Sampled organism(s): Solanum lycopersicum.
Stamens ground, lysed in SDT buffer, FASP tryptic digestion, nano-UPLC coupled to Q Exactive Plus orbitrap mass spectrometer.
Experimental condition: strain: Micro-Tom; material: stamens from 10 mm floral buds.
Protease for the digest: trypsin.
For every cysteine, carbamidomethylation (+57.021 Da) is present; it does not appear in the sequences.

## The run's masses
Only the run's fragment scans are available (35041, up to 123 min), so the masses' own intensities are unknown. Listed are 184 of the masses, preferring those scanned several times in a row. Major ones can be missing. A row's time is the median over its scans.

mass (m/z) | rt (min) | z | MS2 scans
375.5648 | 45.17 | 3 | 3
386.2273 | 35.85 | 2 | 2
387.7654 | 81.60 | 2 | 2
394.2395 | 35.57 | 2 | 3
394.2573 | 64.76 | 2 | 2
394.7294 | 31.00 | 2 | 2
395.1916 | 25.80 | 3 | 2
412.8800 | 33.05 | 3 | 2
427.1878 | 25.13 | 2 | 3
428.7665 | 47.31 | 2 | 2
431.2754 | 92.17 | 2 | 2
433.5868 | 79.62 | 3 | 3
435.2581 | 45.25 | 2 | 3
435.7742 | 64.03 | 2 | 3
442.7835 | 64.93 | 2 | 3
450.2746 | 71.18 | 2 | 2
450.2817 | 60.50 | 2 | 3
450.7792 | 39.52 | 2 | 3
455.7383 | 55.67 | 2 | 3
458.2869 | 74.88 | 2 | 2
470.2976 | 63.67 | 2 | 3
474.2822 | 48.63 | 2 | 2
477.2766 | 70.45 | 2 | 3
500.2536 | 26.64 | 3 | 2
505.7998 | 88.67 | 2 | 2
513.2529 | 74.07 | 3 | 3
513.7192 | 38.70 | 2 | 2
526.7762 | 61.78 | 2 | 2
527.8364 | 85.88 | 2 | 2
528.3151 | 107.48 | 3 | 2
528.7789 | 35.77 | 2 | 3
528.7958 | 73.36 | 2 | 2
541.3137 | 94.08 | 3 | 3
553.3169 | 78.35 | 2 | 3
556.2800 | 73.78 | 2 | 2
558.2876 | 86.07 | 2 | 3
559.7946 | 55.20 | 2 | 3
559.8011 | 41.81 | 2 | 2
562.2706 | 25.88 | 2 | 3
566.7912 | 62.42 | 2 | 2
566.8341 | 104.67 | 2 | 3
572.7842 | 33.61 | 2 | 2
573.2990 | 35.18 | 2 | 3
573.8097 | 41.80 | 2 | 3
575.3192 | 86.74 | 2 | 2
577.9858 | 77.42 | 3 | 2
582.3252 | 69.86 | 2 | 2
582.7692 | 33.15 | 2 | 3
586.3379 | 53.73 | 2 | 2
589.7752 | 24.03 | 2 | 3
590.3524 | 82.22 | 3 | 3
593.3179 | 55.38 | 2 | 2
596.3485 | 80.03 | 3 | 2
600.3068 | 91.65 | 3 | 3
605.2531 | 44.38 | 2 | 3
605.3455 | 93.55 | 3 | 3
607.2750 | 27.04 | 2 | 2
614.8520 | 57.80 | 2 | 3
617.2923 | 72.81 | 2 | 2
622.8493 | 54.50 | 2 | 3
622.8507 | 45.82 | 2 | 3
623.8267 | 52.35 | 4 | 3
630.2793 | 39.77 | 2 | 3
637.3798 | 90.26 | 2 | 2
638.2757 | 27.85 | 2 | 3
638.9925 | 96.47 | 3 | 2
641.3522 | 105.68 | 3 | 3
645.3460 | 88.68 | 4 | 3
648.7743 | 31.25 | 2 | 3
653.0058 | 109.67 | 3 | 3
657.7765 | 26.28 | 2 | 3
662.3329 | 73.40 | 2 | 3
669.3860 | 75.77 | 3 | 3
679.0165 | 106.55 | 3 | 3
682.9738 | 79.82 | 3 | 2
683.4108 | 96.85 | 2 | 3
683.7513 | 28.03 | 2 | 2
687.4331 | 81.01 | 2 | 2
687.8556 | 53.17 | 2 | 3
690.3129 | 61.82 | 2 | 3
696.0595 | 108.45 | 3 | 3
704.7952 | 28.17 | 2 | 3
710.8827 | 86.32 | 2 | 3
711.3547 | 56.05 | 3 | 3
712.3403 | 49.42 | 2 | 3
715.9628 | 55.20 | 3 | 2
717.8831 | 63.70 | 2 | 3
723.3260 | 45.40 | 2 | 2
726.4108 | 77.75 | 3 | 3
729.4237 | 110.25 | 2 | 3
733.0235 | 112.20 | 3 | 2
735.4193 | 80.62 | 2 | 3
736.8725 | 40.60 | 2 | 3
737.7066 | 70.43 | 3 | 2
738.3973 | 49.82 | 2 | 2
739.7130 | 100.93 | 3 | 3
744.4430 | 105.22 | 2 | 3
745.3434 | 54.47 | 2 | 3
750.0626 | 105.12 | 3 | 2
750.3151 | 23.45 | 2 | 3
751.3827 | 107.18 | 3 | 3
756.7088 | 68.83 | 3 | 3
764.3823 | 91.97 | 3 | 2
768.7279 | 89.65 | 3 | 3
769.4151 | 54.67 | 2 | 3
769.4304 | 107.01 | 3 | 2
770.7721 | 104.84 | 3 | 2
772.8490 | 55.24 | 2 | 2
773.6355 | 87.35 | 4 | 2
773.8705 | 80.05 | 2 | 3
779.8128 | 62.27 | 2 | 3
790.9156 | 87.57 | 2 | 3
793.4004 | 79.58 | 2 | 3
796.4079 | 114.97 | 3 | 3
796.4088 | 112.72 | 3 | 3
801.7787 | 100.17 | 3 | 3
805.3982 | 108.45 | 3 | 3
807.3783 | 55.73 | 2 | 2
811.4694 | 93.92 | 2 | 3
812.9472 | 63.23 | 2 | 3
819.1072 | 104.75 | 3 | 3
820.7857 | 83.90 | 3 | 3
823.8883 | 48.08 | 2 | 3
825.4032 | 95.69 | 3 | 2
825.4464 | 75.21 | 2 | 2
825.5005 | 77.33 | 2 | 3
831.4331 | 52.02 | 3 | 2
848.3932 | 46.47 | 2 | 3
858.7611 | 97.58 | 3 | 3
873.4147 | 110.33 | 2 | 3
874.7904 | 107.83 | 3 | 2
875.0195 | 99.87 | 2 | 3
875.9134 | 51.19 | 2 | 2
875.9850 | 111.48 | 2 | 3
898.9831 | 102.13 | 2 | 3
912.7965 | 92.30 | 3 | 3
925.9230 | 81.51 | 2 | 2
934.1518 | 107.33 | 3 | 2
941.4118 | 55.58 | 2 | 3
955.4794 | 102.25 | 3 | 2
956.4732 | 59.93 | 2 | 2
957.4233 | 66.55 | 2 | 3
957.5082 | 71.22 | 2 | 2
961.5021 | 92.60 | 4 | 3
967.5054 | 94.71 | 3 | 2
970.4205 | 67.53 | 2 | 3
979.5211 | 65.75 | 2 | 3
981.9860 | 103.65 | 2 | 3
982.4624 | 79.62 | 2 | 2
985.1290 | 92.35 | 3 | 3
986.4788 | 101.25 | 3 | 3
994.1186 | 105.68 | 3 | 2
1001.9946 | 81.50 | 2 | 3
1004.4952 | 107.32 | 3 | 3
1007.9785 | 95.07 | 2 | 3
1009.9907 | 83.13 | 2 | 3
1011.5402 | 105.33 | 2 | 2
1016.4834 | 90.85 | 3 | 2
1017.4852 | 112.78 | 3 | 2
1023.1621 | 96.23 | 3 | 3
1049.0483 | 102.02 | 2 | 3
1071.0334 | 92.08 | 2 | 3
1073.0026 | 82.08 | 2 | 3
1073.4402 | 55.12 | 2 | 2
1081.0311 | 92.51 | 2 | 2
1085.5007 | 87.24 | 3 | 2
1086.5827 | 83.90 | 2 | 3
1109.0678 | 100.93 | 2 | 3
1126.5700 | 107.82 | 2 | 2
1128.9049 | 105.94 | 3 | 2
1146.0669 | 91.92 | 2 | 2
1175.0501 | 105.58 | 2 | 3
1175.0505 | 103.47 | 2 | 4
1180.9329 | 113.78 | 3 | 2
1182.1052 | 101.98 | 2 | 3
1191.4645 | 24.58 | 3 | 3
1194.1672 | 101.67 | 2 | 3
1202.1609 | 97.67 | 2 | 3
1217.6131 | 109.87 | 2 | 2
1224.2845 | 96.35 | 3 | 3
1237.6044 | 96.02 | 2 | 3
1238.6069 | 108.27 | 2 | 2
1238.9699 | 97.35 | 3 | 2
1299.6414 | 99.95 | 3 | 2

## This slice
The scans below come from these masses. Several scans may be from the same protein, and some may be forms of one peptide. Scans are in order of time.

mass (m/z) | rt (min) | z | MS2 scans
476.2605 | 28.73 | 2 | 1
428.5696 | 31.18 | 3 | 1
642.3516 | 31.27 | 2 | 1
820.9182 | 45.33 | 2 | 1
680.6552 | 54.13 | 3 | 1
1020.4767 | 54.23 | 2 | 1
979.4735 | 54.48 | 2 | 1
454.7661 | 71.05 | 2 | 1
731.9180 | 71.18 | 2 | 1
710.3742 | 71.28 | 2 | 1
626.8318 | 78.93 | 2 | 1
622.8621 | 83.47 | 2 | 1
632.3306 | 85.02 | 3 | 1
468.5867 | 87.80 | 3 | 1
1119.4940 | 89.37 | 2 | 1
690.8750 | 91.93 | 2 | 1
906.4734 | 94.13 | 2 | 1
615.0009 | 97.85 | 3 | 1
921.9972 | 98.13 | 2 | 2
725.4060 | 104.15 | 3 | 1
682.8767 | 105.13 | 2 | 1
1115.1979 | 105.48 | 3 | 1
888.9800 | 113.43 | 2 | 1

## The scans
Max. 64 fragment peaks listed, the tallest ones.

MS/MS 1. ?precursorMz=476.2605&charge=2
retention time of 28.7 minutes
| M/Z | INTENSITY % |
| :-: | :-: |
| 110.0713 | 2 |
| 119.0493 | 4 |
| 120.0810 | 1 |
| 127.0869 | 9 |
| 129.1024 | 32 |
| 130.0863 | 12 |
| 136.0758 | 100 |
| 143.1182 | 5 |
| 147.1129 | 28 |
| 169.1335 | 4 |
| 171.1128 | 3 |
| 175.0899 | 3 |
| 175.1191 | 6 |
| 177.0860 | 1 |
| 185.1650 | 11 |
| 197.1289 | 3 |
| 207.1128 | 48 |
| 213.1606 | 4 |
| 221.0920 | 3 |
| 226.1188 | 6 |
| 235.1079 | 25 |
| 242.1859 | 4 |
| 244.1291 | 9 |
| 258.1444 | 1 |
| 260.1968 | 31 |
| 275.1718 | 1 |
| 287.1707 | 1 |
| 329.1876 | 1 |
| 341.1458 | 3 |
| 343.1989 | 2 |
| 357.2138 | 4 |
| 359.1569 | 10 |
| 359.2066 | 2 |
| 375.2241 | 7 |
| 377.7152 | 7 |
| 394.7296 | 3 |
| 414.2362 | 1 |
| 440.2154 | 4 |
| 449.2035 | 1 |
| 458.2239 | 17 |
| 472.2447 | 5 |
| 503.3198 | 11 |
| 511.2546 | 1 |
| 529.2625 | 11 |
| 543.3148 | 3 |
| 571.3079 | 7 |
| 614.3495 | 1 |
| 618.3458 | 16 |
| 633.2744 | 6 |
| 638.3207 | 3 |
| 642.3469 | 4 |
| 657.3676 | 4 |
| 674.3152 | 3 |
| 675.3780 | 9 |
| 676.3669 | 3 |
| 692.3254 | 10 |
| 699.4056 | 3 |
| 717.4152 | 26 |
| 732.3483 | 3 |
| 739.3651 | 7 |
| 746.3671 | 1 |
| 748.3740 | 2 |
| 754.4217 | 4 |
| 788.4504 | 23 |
Peak assignments: 147.1129: y1+, 260.1968: y2+, 375.2241: y3+, 503.3198: y4+, 618.3458: y5+, 717.4152: y6+, 359.2066: y6++, 788.4504: y7+, 394.7296: y7++, 235.1079: b2+, 449.2035: b4+, 692.3254: b6+, 129.1024: y1-H2O+, 130.0863: y1-NH3+, 242.1859: y2-H2O+, 357.2138: y3-H2O+, 699.4056: y6-H2O+, 674.3152: b6-H2O+, 207.1128: a2+, 143.1182: internal AV-CO, 171.1128: internal AV, 244.1291: internal DK, 343.1989: internal VDK, 359.1569: internal DKD, 414.2362: internal AVDK, 458.2239: internal VDKD, 136.0758: Imm-Y
Putative peptide: YAVDKDIK
Confidence: confident
Protein: Phosphoenolpyruvate carboxylase (A0A3Q7IBX1)

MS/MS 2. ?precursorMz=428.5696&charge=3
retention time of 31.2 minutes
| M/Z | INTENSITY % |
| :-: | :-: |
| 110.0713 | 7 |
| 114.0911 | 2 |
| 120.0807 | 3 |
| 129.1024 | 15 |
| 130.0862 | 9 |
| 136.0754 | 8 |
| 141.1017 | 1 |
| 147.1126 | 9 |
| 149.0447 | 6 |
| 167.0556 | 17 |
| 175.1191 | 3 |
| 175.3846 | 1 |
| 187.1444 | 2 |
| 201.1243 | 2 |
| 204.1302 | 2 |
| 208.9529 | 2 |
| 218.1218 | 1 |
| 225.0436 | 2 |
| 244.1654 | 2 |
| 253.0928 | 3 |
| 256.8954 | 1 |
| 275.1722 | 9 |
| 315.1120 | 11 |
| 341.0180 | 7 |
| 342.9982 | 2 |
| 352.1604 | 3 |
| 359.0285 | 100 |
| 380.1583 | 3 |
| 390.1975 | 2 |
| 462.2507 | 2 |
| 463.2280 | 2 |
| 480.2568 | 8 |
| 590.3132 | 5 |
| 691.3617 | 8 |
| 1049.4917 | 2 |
Peak assignments: 147.1126: y1+, 275.1722: y3+, 390.1975: y4+, 590.3132: y6+, 691.3617: y7+, 480.2568: b4+, 129.1024: y1-H2O+, 130.0862: y1-NH3+, 201.1243: y2-NH3+, 462.2507: b4-H2O+, 463.2280: b4-NH3+, 352.1604: internal VDH, 110.0713: Imm-H
Putative peptide: KVDHLTSLDGAK
Confidence: confident
Protein: Dihydroflavonol 4-reductase (A0A3Q7E8Y5)

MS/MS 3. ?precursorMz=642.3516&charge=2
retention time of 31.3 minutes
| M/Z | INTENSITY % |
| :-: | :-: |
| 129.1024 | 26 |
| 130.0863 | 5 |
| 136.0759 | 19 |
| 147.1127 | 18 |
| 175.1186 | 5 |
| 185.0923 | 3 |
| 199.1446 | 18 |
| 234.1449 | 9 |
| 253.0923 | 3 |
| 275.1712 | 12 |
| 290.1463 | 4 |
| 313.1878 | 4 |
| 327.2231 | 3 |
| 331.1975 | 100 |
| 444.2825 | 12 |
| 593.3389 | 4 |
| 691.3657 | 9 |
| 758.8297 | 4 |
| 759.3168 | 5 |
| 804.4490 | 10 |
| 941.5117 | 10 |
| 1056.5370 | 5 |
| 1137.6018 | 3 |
Same neutral mass as scan 2, at another charge and at about the same time. The peaks in common include scan 2's y1+, y3+ and y7+.
Peak assignments: 147.1127: y1+, 275.1712: y3+, 691.3657: y7+, 804.4490: y8+, 941.5117: y9+, 1056.5370: y10+, 593.3389: b5+, 1137.6018: b11+, 129.1024: y1-H2O+, 130.0863: y1-NH3+
Putative peptide: KVDHLTSLDGAK
Confidence: confident
Protein: Dihydroflavonol 4-reductase (A0A3Q7E8Y5)

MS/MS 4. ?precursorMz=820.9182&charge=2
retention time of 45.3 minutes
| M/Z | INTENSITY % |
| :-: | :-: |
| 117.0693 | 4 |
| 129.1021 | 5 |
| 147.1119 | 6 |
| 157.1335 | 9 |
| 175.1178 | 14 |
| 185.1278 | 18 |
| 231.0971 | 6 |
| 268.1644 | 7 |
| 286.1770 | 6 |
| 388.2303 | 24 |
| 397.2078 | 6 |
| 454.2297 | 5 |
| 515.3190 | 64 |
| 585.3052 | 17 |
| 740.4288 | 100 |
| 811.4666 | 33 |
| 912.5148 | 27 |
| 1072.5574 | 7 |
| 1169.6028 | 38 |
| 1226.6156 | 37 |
Peak assignments: 147.1119: y1+, 515.3190: y5+, 740.4288: y7+, 811.4666: y8+, 912.5148: y9+, 1072.5574: y10+, 1169.6028: y11+, 585.3052: y11++, 1226.6156: y12+, 185.1278: b2+, 286.1770: b3+, 129.1021: y1-H2O+, 268.1644: b3-H2O+, 397.2078: b4-H2O+, 454.2297: b5-H2O+, 157.1335: a2+, 231.0971: internal TE
Putative peptide: IATEGPCTAPQPSALK
Confidence: confident
Protein: ACB domain-containing protein (A0A3Q7FMV6)

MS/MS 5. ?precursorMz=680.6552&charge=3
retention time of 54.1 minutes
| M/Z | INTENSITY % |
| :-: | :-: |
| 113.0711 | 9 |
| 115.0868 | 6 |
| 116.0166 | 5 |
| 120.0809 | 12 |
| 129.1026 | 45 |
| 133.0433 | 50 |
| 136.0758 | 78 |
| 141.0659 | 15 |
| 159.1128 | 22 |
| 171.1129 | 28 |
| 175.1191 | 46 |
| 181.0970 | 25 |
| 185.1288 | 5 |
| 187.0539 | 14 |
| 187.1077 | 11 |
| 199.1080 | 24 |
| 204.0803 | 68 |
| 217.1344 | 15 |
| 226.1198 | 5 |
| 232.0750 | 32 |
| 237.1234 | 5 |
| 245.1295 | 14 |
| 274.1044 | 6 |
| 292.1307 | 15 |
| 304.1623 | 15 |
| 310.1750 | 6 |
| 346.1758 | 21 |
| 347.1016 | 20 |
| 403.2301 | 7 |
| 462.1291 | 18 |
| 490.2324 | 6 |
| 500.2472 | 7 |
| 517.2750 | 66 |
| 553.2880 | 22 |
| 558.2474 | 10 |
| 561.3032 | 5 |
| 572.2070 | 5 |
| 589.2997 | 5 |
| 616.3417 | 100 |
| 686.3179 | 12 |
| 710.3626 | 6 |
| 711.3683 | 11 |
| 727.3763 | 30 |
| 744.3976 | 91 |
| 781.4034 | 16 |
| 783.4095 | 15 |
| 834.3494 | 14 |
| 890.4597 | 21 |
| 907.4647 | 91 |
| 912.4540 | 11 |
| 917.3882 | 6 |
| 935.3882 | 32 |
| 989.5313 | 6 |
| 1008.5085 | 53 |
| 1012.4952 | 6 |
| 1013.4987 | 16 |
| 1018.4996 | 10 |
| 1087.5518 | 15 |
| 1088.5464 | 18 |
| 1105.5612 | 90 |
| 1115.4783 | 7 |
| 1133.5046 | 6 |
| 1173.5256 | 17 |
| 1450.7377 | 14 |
Peak assignments: 175.1191: y1+, 304.1623: y2+, 403.2301: y3+, 517.2750: y4+, 616.3417: y5+, 744.3976: y6+, 907.4647: y7+, 1008.5085: y8+, 1105.5612: y9+, 553.2880: y9++, 1450.7377: y12+, 232.0750: b2+, 347.1016: b3+, 462.1291: b4+, 834.3494: b7+, 935.3882: b8+, 1133.5046: b10+, 500.2472: y4-NH3+, 727.3763: y6-NH3+, 1087.5518: y9-H2O+, 1088.5464: y9-NH3+, 781.4034: y13-NH3++, 572.2070: b5-H2O+, 917.3882: b8-H2O+, 1115.4783: b10-H2O+, 558.2474: b10-H2O++, 133.0433: a1+, 204.0803: a2+, 171.1129: internal TP-CO, 181.0970: internal TP-H2O, 199.1080: internal TP, 217.1344: internal PF-CO, 245.1295: internal PF, 292.1307: internal YQ, 346.1758: internal PFT, 490.2324: internal PTYQ, 589.2997: internal PTYQV, 120.0809: Imm-F, 136.0758: Imm-Y
Putative peptide: CADDKPFTPTYQVNVER
Confidence: confident
Protein: a variant or close relative of Dihydroflavonol 4-reductase (A0A3Q7E8Y5)
Probable co-eluting peptide: TGDVVTVEIGESR, charge 2, m/z 681.35; its peaks: 274.1044: b3+, 561.3032: y5+, 890.4597: y8+, 989.5313: y9+

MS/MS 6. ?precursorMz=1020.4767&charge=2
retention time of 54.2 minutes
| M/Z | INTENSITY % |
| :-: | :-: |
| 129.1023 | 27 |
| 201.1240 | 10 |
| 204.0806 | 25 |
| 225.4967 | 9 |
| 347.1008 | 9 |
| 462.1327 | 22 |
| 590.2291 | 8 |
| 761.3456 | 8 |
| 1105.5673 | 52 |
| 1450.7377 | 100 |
The same neutral mass as scan 5, in a different charge state and at about the same time. The peaks in common include scan 5's b3+, b4+, y9+ and y12+.
Peak assignments: 1105.5673: y9+, 1450.7377: y12+, 347.1008: b3+, 462.1327: b4+, 590.2291: b5+, 204.0806: a2+
Putative peptide: CADDKPFTPTYQVNVER
Confidence: probable
Protein: a variant or close relative of Dihydroflavonol 4-reductase (A0A3Q7E8Y5)

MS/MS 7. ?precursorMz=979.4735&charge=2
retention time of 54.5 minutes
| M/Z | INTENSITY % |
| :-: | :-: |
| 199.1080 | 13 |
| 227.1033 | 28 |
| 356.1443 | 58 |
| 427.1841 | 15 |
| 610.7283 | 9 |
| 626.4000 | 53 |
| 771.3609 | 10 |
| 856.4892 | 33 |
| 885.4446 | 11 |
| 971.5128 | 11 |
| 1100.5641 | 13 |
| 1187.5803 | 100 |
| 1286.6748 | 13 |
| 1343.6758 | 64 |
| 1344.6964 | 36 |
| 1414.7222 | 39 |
Peak assignments: 626.4000: y5+, 856.4892: y7+, 971.5128: y8+, 1100.5641: y9+, 1187.5803: y10+, 1286.6748: y11+, 1343.6758: y12+, 1414.7222: y13+, 885.4446: y16++, 771.3609: b8+, 199.1080: internal PE-CO, 227.1033: internal PE, 356.1443: internal PEE, 427.1841: internal PEEA
Putative peptide: TSPEEAGVSEDTEPLIQR
Confidence: confident
Protein: ACB domain-containing protein (A0A3Q7FMV6)

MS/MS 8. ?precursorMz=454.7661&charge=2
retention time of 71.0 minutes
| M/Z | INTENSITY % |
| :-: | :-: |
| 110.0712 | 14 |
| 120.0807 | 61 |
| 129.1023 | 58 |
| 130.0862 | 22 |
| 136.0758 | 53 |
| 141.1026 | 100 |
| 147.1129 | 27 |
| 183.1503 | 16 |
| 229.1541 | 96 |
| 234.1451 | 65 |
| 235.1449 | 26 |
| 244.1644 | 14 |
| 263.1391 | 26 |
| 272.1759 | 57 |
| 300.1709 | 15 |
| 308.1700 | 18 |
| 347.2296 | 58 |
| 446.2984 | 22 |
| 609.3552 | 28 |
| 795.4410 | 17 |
Peak assignments: 147.1129: y1+, 234.1451: y2+, 347.2296: y3+, 446.2984: y4+, 609.3552: y5+, 795.4410: y6+, 300.1709: b2+, 129.1023: y1-H2O+, 130.0862: y1-NH3+, 272.1759: a2+, 235.1449: internal YV-CO, 263.1391: internal YV, 136.0758: Imm-Y
Putative peptide: LWYVLSK
Confidence: confident
Protein: Dihydroflavonol 4-reductase (A0A3Q7E8Y5)

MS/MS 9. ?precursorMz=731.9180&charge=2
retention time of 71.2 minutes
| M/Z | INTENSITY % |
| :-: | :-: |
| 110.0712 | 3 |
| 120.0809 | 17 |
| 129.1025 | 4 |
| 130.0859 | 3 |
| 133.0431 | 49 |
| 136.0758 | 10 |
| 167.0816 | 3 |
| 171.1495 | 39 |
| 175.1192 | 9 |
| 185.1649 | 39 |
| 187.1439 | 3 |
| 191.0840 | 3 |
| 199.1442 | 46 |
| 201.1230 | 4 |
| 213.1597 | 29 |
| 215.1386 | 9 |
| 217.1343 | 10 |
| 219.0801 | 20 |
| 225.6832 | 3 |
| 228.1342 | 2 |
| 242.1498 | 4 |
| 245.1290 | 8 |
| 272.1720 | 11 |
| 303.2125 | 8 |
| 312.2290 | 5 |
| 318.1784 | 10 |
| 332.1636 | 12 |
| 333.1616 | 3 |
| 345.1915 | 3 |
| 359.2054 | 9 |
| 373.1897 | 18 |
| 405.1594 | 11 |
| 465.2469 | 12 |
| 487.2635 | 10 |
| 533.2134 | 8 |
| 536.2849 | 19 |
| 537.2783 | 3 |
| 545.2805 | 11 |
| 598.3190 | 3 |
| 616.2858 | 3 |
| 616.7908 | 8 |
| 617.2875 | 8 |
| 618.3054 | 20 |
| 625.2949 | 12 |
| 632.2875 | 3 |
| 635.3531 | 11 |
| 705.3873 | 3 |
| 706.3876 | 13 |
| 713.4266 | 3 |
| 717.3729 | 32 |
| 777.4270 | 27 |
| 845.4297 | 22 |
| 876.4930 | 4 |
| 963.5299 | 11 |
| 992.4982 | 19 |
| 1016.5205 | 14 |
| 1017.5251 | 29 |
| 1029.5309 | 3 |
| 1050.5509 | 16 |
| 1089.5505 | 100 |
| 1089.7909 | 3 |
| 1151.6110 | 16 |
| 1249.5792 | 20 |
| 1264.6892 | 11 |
Peak assignments: 318.1784: y3+, 465.2469: y4+, 536.2849: y5+, 635.3531: y6+, 706.3876: y7+, 777.4270: y8+, 876.4930: y9+, 963.5299: y10+, 1050.5509: y11+, 1151.6110: y12+, 1264.6892: y13+, 199.1442: b2+, 312.2290: b3+, 129.1025: y1-H2O+, 130.0859: y1-NH3+, 171.1495: a2+, 242.1498: internal VAA, 120.0809: Imm-F
Putative peptide: VVLTSSVAAVAFNGK
Confidence: confident
Protein: Dihydroflavonol 4-reductase (A0A3Q7E8Y5)

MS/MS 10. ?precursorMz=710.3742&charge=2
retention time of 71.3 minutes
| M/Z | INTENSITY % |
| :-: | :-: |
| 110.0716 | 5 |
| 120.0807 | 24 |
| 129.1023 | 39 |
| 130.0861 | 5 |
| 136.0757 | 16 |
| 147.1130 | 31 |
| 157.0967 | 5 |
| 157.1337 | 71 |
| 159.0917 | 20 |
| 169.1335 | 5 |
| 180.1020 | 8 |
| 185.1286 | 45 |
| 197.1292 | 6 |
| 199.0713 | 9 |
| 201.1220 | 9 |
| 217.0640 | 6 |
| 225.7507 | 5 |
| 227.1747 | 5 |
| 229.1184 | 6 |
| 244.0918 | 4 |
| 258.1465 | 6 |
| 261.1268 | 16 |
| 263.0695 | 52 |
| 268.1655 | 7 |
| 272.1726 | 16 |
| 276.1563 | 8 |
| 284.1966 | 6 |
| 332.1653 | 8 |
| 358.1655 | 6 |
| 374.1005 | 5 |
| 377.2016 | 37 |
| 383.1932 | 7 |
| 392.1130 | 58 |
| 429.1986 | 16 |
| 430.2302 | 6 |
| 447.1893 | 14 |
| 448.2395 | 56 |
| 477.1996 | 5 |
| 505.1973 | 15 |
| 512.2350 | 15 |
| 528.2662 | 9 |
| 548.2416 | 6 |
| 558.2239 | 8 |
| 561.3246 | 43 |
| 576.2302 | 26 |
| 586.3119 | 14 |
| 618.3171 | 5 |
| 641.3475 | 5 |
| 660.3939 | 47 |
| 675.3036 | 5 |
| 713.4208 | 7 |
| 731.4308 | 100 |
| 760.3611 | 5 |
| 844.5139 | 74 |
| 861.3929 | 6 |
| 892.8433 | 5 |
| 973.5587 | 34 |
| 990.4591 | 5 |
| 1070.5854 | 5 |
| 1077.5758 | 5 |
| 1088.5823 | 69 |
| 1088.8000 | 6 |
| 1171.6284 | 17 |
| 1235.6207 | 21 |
Peak assignments: 147.1130: y1+, 276.1563: y2+, 377.2016: y3+, 448.2395: y4+, 561.3246: y5+, 660.3939: y6+, 731.4308: y7+, 844.5139: y8+, 973.5587: y9+, 1088.5823: y10+, 1235.6207: y11+, 618.3171: y11++, 185.1286: b2+, 332.1653: b3+, 447.1893: b4+, 576.2302: b5+, 760.3611: b7+, 129.1023: y1-H2O+, 130.0861: y1-NH3+, 258.1465: y2-H2O+, 430.2302: y4-H2O+, 713.4208: y7-H2O+, 1070.5854: y10-H2O+, 1171.6284: y11-CH4SO+, 586.3119: y11-CH4SO++, 268.1655: b3-CH4SO+, 383.1932: b4-CH4SO+, 512.2350: b5-CH4SO+, 558.2239: b5-H2O+, 157.1337: a2+, 548.2416: a5+, 261.1268: internal LM(+15.99), 263.0695: internal M(+15.99)D, 284.1966: internal IAV, 374.1005: internal M(+15.99)DE-H2O, 392.1130: internal M(+15.99)DE, 429.1986: internal DEIA, 505.1973: internal LM(+15.99)DE
Putative peptide: ALM(+15.99)DEIAVIATEK
Confidence: confident
Protein: Phosphoenolpyruvate carboxylase (A0A3Q7IBX1)

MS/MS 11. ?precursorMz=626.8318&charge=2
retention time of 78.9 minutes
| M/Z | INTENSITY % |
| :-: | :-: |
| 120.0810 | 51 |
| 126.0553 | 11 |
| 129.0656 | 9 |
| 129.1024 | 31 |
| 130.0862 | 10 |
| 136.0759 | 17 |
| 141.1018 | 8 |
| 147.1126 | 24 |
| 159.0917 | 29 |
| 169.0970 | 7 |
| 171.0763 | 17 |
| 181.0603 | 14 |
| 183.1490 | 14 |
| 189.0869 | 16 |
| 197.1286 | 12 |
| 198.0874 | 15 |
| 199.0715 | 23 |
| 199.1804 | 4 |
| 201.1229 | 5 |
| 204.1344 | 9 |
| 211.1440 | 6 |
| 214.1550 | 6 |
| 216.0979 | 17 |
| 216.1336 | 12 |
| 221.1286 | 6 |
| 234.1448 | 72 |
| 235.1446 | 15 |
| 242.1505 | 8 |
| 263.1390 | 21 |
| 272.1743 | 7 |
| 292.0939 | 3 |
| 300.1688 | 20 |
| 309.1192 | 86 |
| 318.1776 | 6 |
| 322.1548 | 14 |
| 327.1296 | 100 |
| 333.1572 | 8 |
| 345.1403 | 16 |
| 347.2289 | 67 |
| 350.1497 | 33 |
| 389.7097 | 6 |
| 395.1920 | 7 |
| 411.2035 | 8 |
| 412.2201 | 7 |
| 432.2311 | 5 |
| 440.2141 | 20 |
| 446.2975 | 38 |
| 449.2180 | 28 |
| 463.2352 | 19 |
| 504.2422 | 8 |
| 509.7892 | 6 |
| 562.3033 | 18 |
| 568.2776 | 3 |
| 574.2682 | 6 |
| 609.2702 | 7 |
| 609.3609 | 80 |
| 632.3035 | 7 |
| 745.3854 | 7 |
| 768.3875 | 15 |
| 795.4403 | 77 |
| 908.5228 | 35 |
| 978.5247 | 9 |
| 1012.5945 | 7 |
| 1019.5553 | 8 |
Against scan 8, this peptide measures about 344.13 Da heavier. The peaks in common include that scan's y1+, y2+, y3+, y4+, y5+ and y6+.
Peak assignments: 147.1126: y1+, 234.1448: y2+, 347.2289: y3+, 446.2975: y4+, 609.3609: y5+, 795.4403: y6+, 908.5228: y7+, 345.1403: b3+, 129.1024: y1-H2O+, 130.0862: y1-NH3+, 216.1336: y2-H2O+, 389.7097: y6-NH3++, 1019.5553: y8-NH3+, 509.7892: y8-H2O++, 199.0715: b2-H2O+, 327.1296: b3-H2O+, 440.2141: b4-H2O+, 189.0869: a2+, 198.0874: internal SQ-H2O, 201.1229: internal LS, 214.1550: internal QL-CO, 216.0979: internal SQ, 235.1446: internal YV-CO, 242.1505: internal QL, 263.1390: internal YV, 272.1743: internal LW-CO, 300.1688: internal LW, 322.1548: internal WY-CO, 350.1497: internal WY, 449.2180: internal WYV, 463.2352: internal LWY, 562.3033: internal LWYV, 136.0759: Imm-Y, 159.0917: Imm-W
Putative peptide: ESQLWYVLSK
Confidence: confident
Protein: Dihydroflavonol 4-reductase (A0A3Q7E8Y5)

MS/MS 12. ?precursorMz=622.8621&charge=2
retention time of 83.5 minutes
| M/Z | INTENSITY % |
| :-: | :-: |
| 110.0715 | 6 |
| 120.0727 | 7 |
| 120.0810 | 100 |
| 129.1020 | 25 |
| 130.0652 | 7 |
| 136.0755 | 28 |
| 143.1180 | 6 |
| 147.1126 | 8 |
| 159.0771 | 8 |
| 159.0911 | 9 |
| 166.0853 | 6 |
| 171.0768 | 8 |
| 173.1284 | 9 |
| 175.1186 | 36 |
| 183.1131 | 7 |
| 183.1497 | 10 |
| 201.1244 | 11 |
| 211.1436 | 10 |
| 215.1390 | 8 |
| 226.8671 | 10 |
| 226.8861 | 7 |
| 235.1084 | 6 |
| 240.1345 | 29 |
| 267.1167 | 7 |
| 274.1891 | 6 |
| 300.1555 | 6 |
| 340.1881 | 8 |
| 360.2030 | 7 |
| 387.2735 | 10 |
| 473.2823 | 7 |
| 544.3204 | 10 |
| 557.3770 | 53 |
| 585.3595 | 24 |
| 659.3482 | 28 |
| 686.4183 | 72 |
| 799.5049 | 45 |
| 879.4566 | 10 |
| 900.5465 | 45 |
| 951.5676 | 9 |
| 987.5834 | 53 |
Peak assignments: 175.1186: y1+, 274.1891: y2+, 387.2735: y3+, 557.3770: y5+, 686.4183: y6+, 799.5049: y7+, 900.5465: y8+, 987.5834: y9+, 240.1345: b3-H2O+, 173.1284: internal SL-CO, 183.1131: internal SL-H2O, 201.1244: internal SL, 215.1390: internal TI, 300.1555: internal IEG
Putative peptide: GSLSTIEGILVR
Confidence: confident
Protein: Zinc finger ZPR1-type domain-containing protein (LOC101251441, A0A3Q7FMP0)

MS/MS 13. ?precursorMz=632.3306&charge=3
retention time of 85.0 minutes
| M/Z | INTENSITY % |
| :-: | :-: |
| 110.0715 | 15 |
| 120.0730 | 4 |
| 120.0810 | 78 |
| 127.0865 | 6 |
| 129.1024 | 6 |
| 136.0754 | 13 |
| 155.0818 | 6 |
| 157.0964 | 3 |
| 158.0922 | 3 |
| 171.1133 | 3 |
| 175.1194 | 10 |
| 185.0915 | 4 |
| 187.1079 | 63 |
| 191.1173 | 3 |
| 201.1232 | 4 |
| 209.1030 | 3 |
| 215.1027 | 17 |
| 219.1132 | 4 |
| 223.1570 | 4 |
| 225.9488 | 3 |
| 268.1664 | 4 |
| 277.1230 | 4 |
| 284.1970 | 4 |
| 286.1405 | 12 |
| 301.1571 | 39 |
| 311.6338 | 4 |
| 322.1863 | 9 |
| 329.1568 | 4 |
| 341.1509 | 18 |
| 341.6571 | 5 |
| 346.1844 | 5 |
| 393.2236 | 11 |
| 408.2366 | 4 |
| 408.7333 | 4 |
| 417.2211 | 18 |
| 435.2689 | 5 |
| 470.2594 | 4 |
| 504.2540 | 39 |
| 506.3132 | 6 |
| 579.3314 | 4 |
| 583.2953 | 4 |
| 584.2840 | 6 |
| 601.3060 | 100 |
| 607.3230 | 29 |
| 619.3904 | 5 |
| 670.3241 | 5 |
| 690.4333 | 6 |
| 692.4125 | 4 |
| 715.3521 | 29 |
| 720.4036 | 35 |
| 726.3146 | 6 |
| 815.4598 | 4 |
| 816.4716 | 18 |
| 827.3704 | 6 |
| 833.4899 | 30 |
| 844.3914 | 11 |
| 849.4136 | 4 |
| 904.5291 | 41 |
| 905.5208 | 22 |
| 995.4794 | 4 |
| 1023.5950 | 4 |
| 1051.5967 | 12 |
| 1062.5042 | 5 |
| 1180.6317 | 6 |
Peak assignments: 175.1194: y1+, 346.1844: y3+, 417.2211: y4+, 504.2540: y5+, 601.3060: y6+, 301.1571: y6++, 715.3521: y7+, 844.3914: y8+, 1062.5042: y10+, 215.1027: b2+, 286.1405: b3+, 470.2594: b5+, 607.3230: b6+, 720.4036: b7+, 833.4899: b8+, 904.5291: b9+, 1051.5967: b10+, 1180.6317: b11+, 158.0922: y1-NH3+, 329.1568: y3-NH3+, 583.2953: y6-H2O+, 584.2840: y6-NH3+, 827.3704: y8-NH3+, 187.1079: a2+, 692.4125: a7+, 1023.5950: a10+, 157.0964: internal PS-CO, 171.1133: internal VA, 185.0915: internal PS, 191.1173: internal AF-CO, 209.1030: internal AH, 219.1132: internal AF, 284.1970: internal VAL, 322.1863: internal LAH, 393.2236: internal ALAH, 110.0715: Imm-H, 120.0810: Imm-F
Putative peptide: DVALAHILAFENPSANGR
Confidence: confident
Protein: Dihydroflavonol 4-reductase (A0A3Q7E8Y5)

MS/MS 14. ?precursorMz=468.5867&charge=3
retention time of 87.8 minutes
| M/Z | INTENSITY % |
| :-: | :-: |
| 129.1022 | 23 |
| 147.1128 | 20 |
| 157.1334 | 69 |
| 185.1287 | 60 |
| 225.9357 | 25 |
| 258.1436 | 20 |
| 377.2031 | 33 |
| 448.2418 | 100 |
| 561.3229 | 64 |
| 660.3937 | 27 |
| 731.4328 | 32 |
Against scan 10, this peptide measures about 16.00 Da lighter. Shared peaks include scan 10's b2+, y1+, y3+, y4+, y5+, y6+ and y7+.
Peak assignments: 147.1128: y1+, 377.2031: y3+, 448.2418: y4+, 561.3229: y5+, 660.3937: y6+, 731.4328: y7+, 185.1287: b2+, 129.1022: y1-H2O+, 258.1436: y2-H2O+, 157.1334: a2+
Putative peptide: ALMDEIAVIATEK
Confidence: confident
Protein: Phosphoenolpyruvate carboxylase (A0A3Q7IBX1)

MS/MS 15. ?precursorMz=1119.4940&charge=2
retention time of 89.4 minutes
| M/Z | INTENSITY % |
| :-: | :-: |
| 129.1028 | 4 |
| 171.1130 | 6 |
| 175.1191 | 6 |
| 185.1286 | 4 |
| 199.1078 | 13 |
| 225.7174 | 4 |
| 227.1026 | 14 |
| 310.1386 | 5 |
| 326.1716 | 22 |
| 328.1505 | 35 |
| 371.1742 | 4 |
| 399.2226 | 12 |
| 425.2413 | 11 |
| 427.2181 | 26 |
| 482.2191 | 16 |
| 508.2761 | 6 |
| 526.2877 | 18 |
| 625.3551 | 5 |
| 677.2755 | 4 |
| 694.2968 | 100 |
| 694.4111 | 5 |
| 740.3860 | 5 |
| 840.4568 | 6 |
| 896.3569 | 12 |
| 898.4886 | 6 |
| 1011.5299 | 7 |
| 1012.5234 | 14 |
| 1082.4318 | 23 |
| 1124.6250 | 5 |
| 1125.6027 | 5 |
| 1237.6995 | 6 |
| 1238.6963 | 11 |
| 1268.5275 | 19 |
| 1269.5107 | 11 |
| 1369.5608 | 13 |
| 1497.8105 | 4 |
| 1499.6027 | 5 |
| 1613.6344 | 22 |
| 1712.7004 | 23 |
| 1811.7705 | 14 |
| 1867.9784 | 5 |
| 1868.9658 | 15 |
Peak assignments: 175.1191: y1+, 482.2191: y3+, 694.2968: y5+, 896.3569: y7+, 1082.4318: y8+, 1268.5275: y9+, 1369.5608: y10+, 1613.6344: y12+, 1712.7004: y13+, 1811.7705: y14+, 199.1078: b2+, 328.1505: b3+, 427.2181: b4+, 526.2877: b5+, 625.3551: b6+, 740.3860: b7+, 677.2755: y5-NH3+, 310.1386: b3-H2O+, 508.2761: b5-H2O+, 171.1130: a2+, 399.2226: a4+, 227.1026: internal PE, 326.1716: internal PEV, 425.2413: internal PEVV
Putative peptide: TPEVVVDETWWSDPDFCR
Confidence: confident
Protein: Dihydroflavonol 4-reductase (A0A3Q7E8Y5)

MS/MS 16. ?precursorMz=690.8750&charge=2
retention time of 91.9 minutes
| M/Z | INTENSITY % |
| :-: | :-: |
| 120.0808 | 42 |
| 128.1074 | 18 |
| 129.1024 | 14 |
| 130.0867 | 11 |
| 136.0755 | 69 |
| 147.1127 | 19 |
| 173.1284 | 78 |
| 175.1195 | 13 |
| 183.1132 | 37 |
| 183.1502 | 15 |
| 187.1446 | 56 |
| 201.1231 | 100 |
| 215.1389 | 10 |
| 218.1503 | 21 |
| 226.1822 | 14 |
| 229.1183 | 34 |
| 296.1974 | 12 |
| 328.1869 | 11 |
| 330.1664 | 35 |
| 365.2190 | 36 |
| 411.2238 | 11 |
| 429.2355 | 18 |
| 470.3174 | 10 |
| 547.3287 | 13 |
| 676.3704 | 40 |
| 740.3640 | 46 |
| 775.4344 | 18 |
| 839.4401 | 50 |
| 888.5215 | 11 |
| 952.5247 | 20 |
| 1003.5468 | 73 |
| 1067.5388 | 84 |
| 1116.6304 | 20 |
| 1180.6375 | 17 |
Peak assignments: 147.1127: y1+, 218.1503: y2+, 365.2190: y3+, 740.3640: y6+, 839.4401: y7+, 952.5247: y8+, 1067.5388: y9+, 1180.6375: y10+, 201.1231: b2+, 429.2355: b4+, 129.1024: y1-H2O+, 130.0867: y1-NH3+, 547.3287: y5-CH4SO+, 676.3704: y6-CH4SO+, 775.4344: y7-CH4SO+, 888.5215: y8-CH4SO+, 1003.5468: y9-CH4SO+, 1116.6304: y10-CH4SO+, 183.1132: b2-H2O+, 296.1974: b3-H2O+, 411.2238: b4-H2O+, 173.1284: a2+, 187.1446: internal TI-CO, 215.1389: internal TI, 229.1183: internal ID, 328.1869: internal DLV, 330.1664: internal TID, 120.0808: Imm-F
Putative peptide: VTIDLVEM(+15.99)VFAK
Confidence: confident
Protein: Phosphoenolpyruvate carboxylase (A0A3Q7IBX1)

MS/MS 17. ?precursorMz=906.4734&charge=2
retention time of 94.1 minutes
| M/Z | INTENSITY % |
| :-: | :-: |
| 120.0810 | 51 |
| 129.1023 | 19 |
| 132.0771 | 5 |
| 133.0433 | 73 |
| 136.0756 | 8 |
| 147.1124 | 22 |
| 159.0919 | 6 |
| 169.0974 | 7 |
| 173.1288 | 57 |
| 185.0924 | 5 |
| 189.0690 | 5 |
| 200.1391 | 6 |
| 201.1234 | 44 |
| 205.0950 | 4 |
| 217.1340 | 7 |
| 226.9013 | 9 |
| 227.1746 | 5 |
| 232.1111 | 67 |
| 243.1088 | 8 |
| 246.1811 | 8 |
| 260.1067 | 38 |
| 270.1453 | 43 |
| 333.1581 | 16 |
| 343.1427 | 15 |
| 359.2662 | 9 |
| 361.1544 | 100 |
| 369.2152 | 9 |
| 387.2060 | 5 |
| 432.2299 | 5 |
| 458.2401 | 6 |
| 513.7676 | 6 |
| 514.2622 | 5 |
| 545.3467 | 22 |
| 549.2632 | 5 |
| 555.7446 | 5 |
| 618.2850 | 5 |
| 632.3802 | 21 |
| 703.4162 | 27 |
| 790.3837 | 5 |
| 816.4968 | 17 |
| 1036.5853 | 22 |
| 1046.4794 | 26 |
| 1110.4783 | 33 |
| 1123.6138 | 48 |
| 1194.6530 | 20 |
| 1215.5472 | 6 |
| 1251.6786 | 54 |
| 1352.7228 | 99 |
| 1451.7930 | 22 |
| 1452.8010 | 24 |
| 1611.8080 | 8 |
Peak assignments: 147.1124: y1+, 246.1811: y2+, 359.2662: y3+, 545.3467: y4+, 632.3802: y5+, 703.4162: y6+, 816.4968: y7+, 1036.5853: y9+, 1123.6138: y10+, 1194.6530: y11+, 1251.6786: y12+, 1352.7228: y13+, 1451.7930: y14+, 1611.8080: y15+, 201.1234: b2+, 361.1544: b3+, 618.2850: b6+, 129.1023: y1-H2O+, 343.1427: b3-H2O+, 173.1288: a2+, 333.1581: a3+, 232.1111: internal VC-CO, 260.1067: internal VC, 387.2060: internal SWL, 458.2401: internal IASW, 133.0433: Imm-C(cam), 136.0756: Imm-Y, 159.0919: Imm-W, 1452.8010: y14+ M+1
Putative peptide: TVCVTGASGYIASWLVK
Confidence: confident
Protein: Dihydroflavonol 4-reductase (A0A3Q7E8Y5)

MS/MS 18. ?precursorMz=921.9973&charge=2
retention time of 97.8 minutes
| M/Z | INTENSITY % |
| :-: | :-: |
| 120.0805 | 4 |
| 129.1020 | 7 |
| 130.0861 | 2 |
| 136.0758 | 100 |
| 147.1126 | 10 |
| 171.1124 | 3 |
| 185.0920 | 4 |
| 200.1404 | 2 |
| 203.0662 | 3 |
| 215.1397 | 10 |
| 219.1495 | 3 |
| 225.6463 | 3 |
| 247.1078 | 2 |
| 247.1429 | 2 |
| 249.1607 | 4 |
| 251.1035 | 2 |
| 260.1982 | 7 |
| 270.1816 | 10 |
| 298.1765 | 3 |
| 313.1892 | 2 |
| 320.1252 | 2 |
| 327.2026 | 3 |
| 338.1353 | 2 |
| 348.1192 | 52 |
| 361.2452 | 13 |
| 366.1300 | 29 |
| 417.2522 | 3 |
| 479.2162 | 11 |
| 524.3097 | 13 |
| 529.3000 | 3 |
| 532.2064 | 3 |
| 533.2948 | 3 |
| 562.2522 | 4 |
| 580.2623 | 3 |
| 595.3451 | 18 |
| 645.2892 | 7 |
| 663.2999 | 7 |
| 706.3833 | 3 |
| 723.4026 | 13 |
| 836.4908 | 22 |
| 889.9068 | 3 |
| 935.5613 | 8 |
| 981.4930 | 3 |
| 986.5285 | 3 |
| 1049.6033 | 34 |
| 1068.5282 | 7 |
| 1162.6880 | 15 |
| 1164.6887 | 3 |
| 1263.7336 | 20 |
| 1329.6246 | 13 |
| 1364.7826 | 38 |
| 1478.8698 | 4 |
Peak assignments: 147.1126: y1+, 260.1982: y2+, 361.2452: y3+, 524.3097: y4+, 595.3451: y5+, 723.4026: y6+, 836.4908: y7+, 935.5613: y8+, 1049.6033: y9+, 1162.6880: y10+, 1263.7336: y11+, 1364.7826: y12+, 203.0662: b2+, 366.1300: b3+, 479.2162: b4+, 580.2623: b5+, 129.1020: y1-H2O+, 130.0861: y1-NH3+, 706.3833: y6-NH3+, 348.1192: b3-H2O+, 562.2522: b5-H2O+, 663.2999: b6-H2O+, 338.1353: a3+, 215.1397: internal IT, 251.1035: internal SY, 313.1892: internal LQA, 327.2026: internal LNV, 136.0758: Imm-Y
Putative peptide: DSYITTLNVLQAYTLK
Confidence: confident
Protein: Phosphoenolpyruvate carboxylase (A0A3Q7IBX1)
Probable co-eluting peptide: GIVFVGGFSYADVLDSAK, charge 2, m/z 922.98; its peaks: 171.1124: b2+, 270.1816: b3+, 417.2522: b4+, 533.2948: y5+, 981.4930: y9+, 1068.5282: y10+

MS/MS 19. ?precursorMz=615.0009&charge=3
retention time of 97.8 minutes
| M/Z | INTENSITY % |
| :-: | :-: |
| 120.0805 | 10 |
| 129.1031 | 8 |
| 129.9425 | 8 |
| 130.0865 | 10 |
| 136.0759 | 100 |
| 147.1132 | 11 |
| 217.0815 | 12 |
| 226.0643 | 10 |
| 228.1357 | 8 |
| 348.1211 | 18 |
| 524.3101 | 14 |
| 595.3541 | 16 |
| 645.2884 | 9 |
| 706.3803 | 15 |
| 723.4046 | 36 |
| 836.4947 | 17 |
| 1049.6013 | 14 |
The same neutral mass as scan 18, at another charge and at about the same time. Shared peaks include scan 18's y1+, y4+, y5+, y6+, y7+ and y9+.
Peak assignments: 147.1132: y1+, 524.3101: y4+, 595.3541: y5+, 723.4046: y6+, 836.4947: y7+, 1049.6013: y9+, 129.1031: y1-H2O+, 130.0865: y1-NH3+, 706.3803: y6-NH3+, 348.1211: b3-H2O+, 228.1357: internal LN, 136.0759: Imm-Y
Putative peptide: DSYITTLNVLQAYTLK
Confidence: probable
Protein: Phosphoenolpyruvate carboxylase (A0A3Q7IBX1)

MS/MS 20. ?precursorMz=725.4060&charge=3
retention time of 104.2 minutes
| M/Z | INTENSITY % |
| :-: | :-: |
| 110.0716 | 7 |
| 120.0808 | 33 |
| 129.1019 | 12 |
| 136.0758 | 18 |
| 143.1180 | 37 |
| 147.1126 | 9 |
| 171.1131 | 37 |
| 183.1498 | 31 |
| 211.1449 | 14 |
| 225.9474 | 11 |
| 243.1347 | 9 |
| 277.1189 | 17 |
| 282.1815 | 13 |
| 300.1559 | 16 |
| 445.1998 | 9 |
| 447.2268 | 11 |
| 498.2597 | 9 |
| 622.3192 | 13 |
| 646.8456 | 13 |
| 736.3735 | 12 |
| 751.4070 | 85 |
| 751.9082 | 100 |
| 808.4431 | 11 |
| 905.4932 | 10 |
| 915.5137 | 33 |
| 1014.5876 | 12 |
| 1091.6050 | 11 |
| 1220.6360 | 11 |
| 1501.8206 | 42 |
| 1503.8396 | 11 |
Peak assignments: 147.1126: y1+, 905.4932: y8+, 1091.6050: y10+, 1220.6360: y11+, 1501.8206: y14+, 751.4070: y14++, 171.1131: b2+, 129.1019: y1-H2O+, 143.1180: a2+, 183.1498: internal IP-CO, 211.1449: internal IP, 243.1347: internal IE, 277.1189: internal EF, 282.1815: internal PLA, 300.1559: internal GIE, 447.2268: internal GIEF, 120.0808: Imm-F, 751.9082: y14++ M+1
Putative peptide: LGIEFIPLAESVKETAESLK
Confidence: probable
Protein: a variant or close relative of Dihydroflavonol 4-reductase (A0A3Q7E8Y5)

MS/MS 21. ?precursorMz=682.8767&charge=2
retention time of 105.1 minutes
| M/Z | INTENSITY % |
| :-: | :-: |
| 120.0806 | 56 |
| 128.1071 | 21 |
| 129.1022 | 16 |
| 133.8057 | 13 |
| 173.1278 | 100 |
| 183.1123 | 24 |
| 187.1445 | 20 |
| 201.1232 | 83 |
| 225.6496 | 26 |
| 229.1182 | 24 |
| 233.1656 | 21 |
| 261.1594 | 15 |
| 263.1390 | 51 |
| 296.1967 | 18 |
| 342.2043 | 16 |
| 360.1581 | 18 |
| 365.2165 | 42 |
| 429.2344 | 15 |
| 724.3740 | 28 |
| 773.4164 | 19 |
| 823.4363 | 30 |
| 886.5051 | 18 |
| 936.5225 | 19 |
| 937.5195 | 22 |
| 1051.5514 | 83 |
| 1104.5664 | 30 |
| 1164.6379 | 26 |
Against scan 16, the neutral mass is about 16.00 Da lighter. Shared peaks include scan 16's b2+, b4+ and y3+. Shifted by that mass: scan 16's y6+ to 724.3740, y7+ to 823.4363, y8+ to 936.5225, y9+ to 1051.5514, y10+ to 1164.6379.
Peak assignments: 365.2165: y3+, 724.3740: y6+, 823.4363: y7+, 936.5225: y8+, 1051.5514: y9+, 1164.6379: y10+, 201.1232: b2+, 429.2344: b4+, 129.1022: y1-H2O+, 183.1123: b2-H2O+, 296.1967: b3-H2O+, 173.1278: a2+, 229.1182: internal ID, 342.2043: internal IDL, 360.1581: internal VEM, 120.0806: Imm-F
Putative peptide: VTIDLVEMVFAK
Confidence: confident
Protein: Phosphoenolpyruvate carboxylase (A0A3Q7IBX1)

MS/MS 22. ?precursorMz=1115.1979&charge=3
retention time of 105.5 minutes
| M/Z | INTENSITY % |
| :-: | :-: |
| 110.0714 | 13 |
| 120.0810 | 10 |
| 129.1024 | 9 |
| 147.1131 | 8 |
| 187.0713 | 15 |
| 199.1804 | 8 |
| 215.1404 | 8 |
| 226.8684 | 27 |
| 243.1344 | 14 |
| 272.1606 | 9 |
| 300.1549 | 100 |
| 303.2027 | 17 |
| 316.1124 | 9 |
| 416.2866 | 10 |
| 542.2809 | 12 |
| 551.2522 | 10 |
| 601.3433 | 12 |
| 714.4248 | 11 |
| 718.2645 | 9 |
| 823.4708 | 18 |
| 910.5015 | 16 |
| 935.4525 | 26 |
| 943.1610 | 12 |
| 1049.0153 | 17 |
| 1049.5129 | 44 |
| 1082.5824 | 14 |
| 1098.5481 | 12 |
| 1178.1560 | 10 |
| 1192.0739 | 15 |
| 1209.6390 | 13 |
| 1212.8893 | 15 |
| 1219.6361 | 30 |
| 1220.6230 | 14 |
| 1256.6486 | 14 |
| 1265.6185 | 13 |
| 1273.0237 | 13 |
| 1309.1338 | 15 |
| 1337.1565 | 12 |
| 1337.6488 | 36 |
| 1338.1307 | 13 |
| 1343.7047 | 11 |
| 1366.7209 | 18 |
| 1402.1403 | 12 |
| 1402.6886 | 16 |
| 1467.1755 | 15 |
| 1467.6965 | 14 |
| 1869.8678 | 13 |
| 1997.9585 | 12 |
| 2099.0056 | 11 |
Peak assignments: 147.1131: y1+, 303.2027: y3+, 416.2866: y4+, 823.4708: y7+, 910.5015: y8+, 1082.5824: y10+, 1219.6361: y11+, 1366.7209: y12+, 1997.9585: y18+, 1049.0153: y19++, 1098.5481: y20++, 1337.1565: y25++, 187.0713: b2+, 300.1549: b3+, 542.2809: b5+, 129.1024: y1-H2O+, 272.1606: a3+, 215.1404: internal LE-CO, 243.1344: internal LE, 316.1124: internal EEG, 110.0714: Imm-H, 120.0810: Imm-F
Putative peptide: ADLLEEGSFDAVVEGCEGVFHTASPFYLGVK
Confidence: confident
Protein: Dihydroflavonol 4-reductase (A0A3Q7E8Y5)

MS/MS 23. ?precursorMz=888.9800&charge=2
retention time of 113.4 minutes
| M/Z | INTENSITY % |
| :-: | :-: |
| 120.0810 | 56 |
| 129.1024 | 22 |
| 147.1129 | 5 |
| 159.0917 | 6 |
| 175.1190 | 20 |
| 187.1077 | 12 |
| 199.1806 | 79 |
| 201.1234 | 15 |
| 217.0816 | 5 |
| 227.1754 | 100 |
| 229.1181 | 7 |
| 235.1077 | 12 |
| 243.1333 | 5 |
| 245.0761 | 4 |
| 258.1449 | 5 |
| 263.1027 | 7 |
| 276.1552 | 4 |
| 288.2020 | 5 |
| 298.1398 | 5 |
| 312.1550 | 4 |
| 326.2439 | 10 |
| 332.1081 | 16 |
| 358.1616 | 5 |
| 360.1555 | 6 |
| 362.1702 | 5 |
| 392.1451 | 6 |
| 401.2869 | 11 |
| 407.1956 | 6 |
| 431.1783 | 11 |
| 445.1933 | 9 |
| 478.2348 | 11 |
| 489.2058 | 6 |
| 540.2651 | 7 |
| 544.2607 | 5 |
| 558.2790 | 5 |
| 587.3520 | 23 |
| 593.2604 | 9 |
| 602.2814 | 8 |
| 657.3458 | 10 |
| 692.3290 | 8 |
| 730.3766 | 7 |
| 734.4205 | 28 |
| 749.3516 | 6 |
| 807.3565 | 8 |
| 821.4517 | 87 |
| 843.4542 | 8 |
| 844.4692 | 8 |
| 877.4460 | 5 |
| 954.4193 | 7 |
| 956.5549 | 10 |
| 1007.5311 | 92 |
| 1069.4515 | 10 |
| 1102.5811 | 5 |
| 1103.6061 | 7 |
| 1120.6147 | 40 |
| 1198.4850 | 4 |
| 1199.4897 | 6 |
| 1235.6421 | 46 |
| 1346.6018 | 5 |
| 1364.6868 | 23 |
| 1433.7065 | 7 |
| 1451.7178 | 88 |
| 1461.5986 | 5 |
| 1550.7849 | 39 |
Peak assignments: 175.1190: y1+, 288.2020: y2+, 401.2869: y3+, 587.3520: y5+, 734.4205: y6+, 821.4517: y7+, 1007.5311: y8+, 1120.6147: y9+, 1235.6421: y10+, 1364.6868: y11+, 1451.7178: y12+, 1550.7849: y13+, 227.1754: b2+, 326.2439: b3+, 657.3458: b6+, 1433.7065: y12-H2O+, 199.1806: a2+, 187.1077: internal VS, 201.1234: internal DL-CO, 217.0816: internal SE, 229.1181: internal DL, 235.1077: internal SF, 243.1333: internal EL, 245.0761: internal ED, 332.1081: internal SED, 358.1616: internal EDL, 431.1783: internal VSED, 445.1933: internal SEDL, 120.0810: Imm-F, 159.0917: Imm-W
Putative peptide: LLVSEDLWSFGELLR
Confidence: confident
Protein: Phosphoenolpyruvate carboxylase (A0A3Q7IBX1)

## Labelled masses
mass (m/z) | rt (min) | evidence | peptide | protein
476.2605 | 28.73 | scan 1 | YAVDKDIK | Phosphoenolpyruvate carboxylase (A0A3Q7IBX1)
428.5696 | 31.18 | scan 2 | KVDHLTSLDGAK | Dihydroflavonol 4-reductase (A0A3Q7E8Y5)
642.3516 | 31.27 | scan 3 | KVDHLTSLDGAK | Dihydroflavonol 4-reductase (A0A3Q7E8Y5)
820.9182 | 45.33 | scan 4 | IATEGPCTAPQPSALK | ACB domain-containing protein (A0A3Q7FMV6)
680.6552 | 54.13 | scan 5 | CADDKPFTPTYQVNVER | a variant or close relative of Dihydroflavonol 4-reductase (A0A3Q7E8Y5)
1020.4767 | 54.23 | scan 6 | CADDKPFTPTYQVNVER | a variant or close relative of Dihydroflavonol 4-reductase (A0A3Q7E8Y5)
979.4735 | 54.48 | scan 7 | TSPEEAGVSEDTEPLIQR | ACB domain-containing protein (A0A3Q7FMV6)
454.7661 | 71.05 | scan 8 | LWYVLSK | Dihydroflavonol 4-reductase (A0A3Q7E8Y5)
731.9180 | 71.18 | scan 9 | VVLTSSVAAVAFNGK | Dihydroflavonol 4-reductase (A0A3Q7E8Y5)
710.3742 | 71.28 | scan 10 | ALM(+15.99)DEIAVIATEK | Phosphoenolpyruvate carboxylase (A0A3Q7IBX1)
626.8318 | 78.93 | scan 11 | ESQLWYVLSK | Dihydroflavonol 4-reductase (A0A3Q7E8Y5)
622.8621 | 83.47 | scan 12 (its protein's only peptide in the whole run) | GSLSTIEGILVR | Zinc finger ZPR1-type domain-containing protein (A0A3Q7FMP0) (rests on one peptide)
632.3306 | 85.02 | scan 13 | DVALAHILAFENPSANGR | Dihydroflavonol 4-reductase (A0A3Q7E8Y5)
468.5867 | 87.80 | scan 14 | ALMDEIAVIATEK | Phosphoenolpyruvate carboxylase (A0A3Q7IBX1)
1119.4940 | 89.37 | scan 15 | TPEVVVDETWWSDPDFCR | Dihydroflavonol 4-reductase (A0A3Q7E8Y5)
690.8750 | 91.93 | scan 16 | VTIDLVEM(+15.99)VFAK | Phosphoenolpyruvate carboxylase (A0A3Q7IBX1)
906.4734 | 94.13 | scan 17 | TVCVTGASGYIASWLVK | Dihydroflavonol 4-reductase (A0A3Q7E8Y5)
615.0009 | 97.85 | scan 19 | DSYITTLNVLQAYTLK | Phosphoenolpyruvate carboxylase (A0A3Q7IBX1)
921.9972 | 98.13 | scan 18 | DSYITTLNVLQAYTLK | Phosphoenolpyruvate carboxylase (A0A3Q7IBX1)
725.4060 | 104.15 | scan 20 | LGIEFIPLAESVKETAESLK | a variant or close relative of Dihydroflavonol 4-reductase (A0A3Q7E8Y5)
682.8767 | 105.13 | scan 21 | VTIDLVEMVFAK | Phosphoenolpyruvate carboxylase (A0A3Q7IBX1)
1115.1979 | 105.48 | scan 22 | ADLLEEGSFDAVVEGCEGVFHTASPFYLGVK | Dihydroflavonol 4-reductase (A0A3Q7E8Y5)
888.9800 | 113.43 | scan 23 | LLVSEDLWSFGELLR | Phosphoenolpyruvate carboxylase (A0A3Q7IBX1)

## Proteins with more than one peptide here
- Scans 1, 10, 14, 16, 18, 19, 21 and 23: 5 peptides of Phosphoenolpyruvate carboxylase (A0A3Q7IBX1). These scans cover residues 709-721, 794-801, 818-829, 841-855 and 897-912 of its 972 residues.
- Scans 2, 3, 5, 6, 8, 9, 11, 13, 15, 17, 20 and 22: 10 peptides of Dihydroflavonol 4-reductase (A0A3Q7E8Y5) or of its close relatives.
- Scans 4 and 7: 2 peptides of ACB domain-containing protein (A0A3Q7FMV6). These scans cover residues 50-67 and 131-146 of its 343 residues.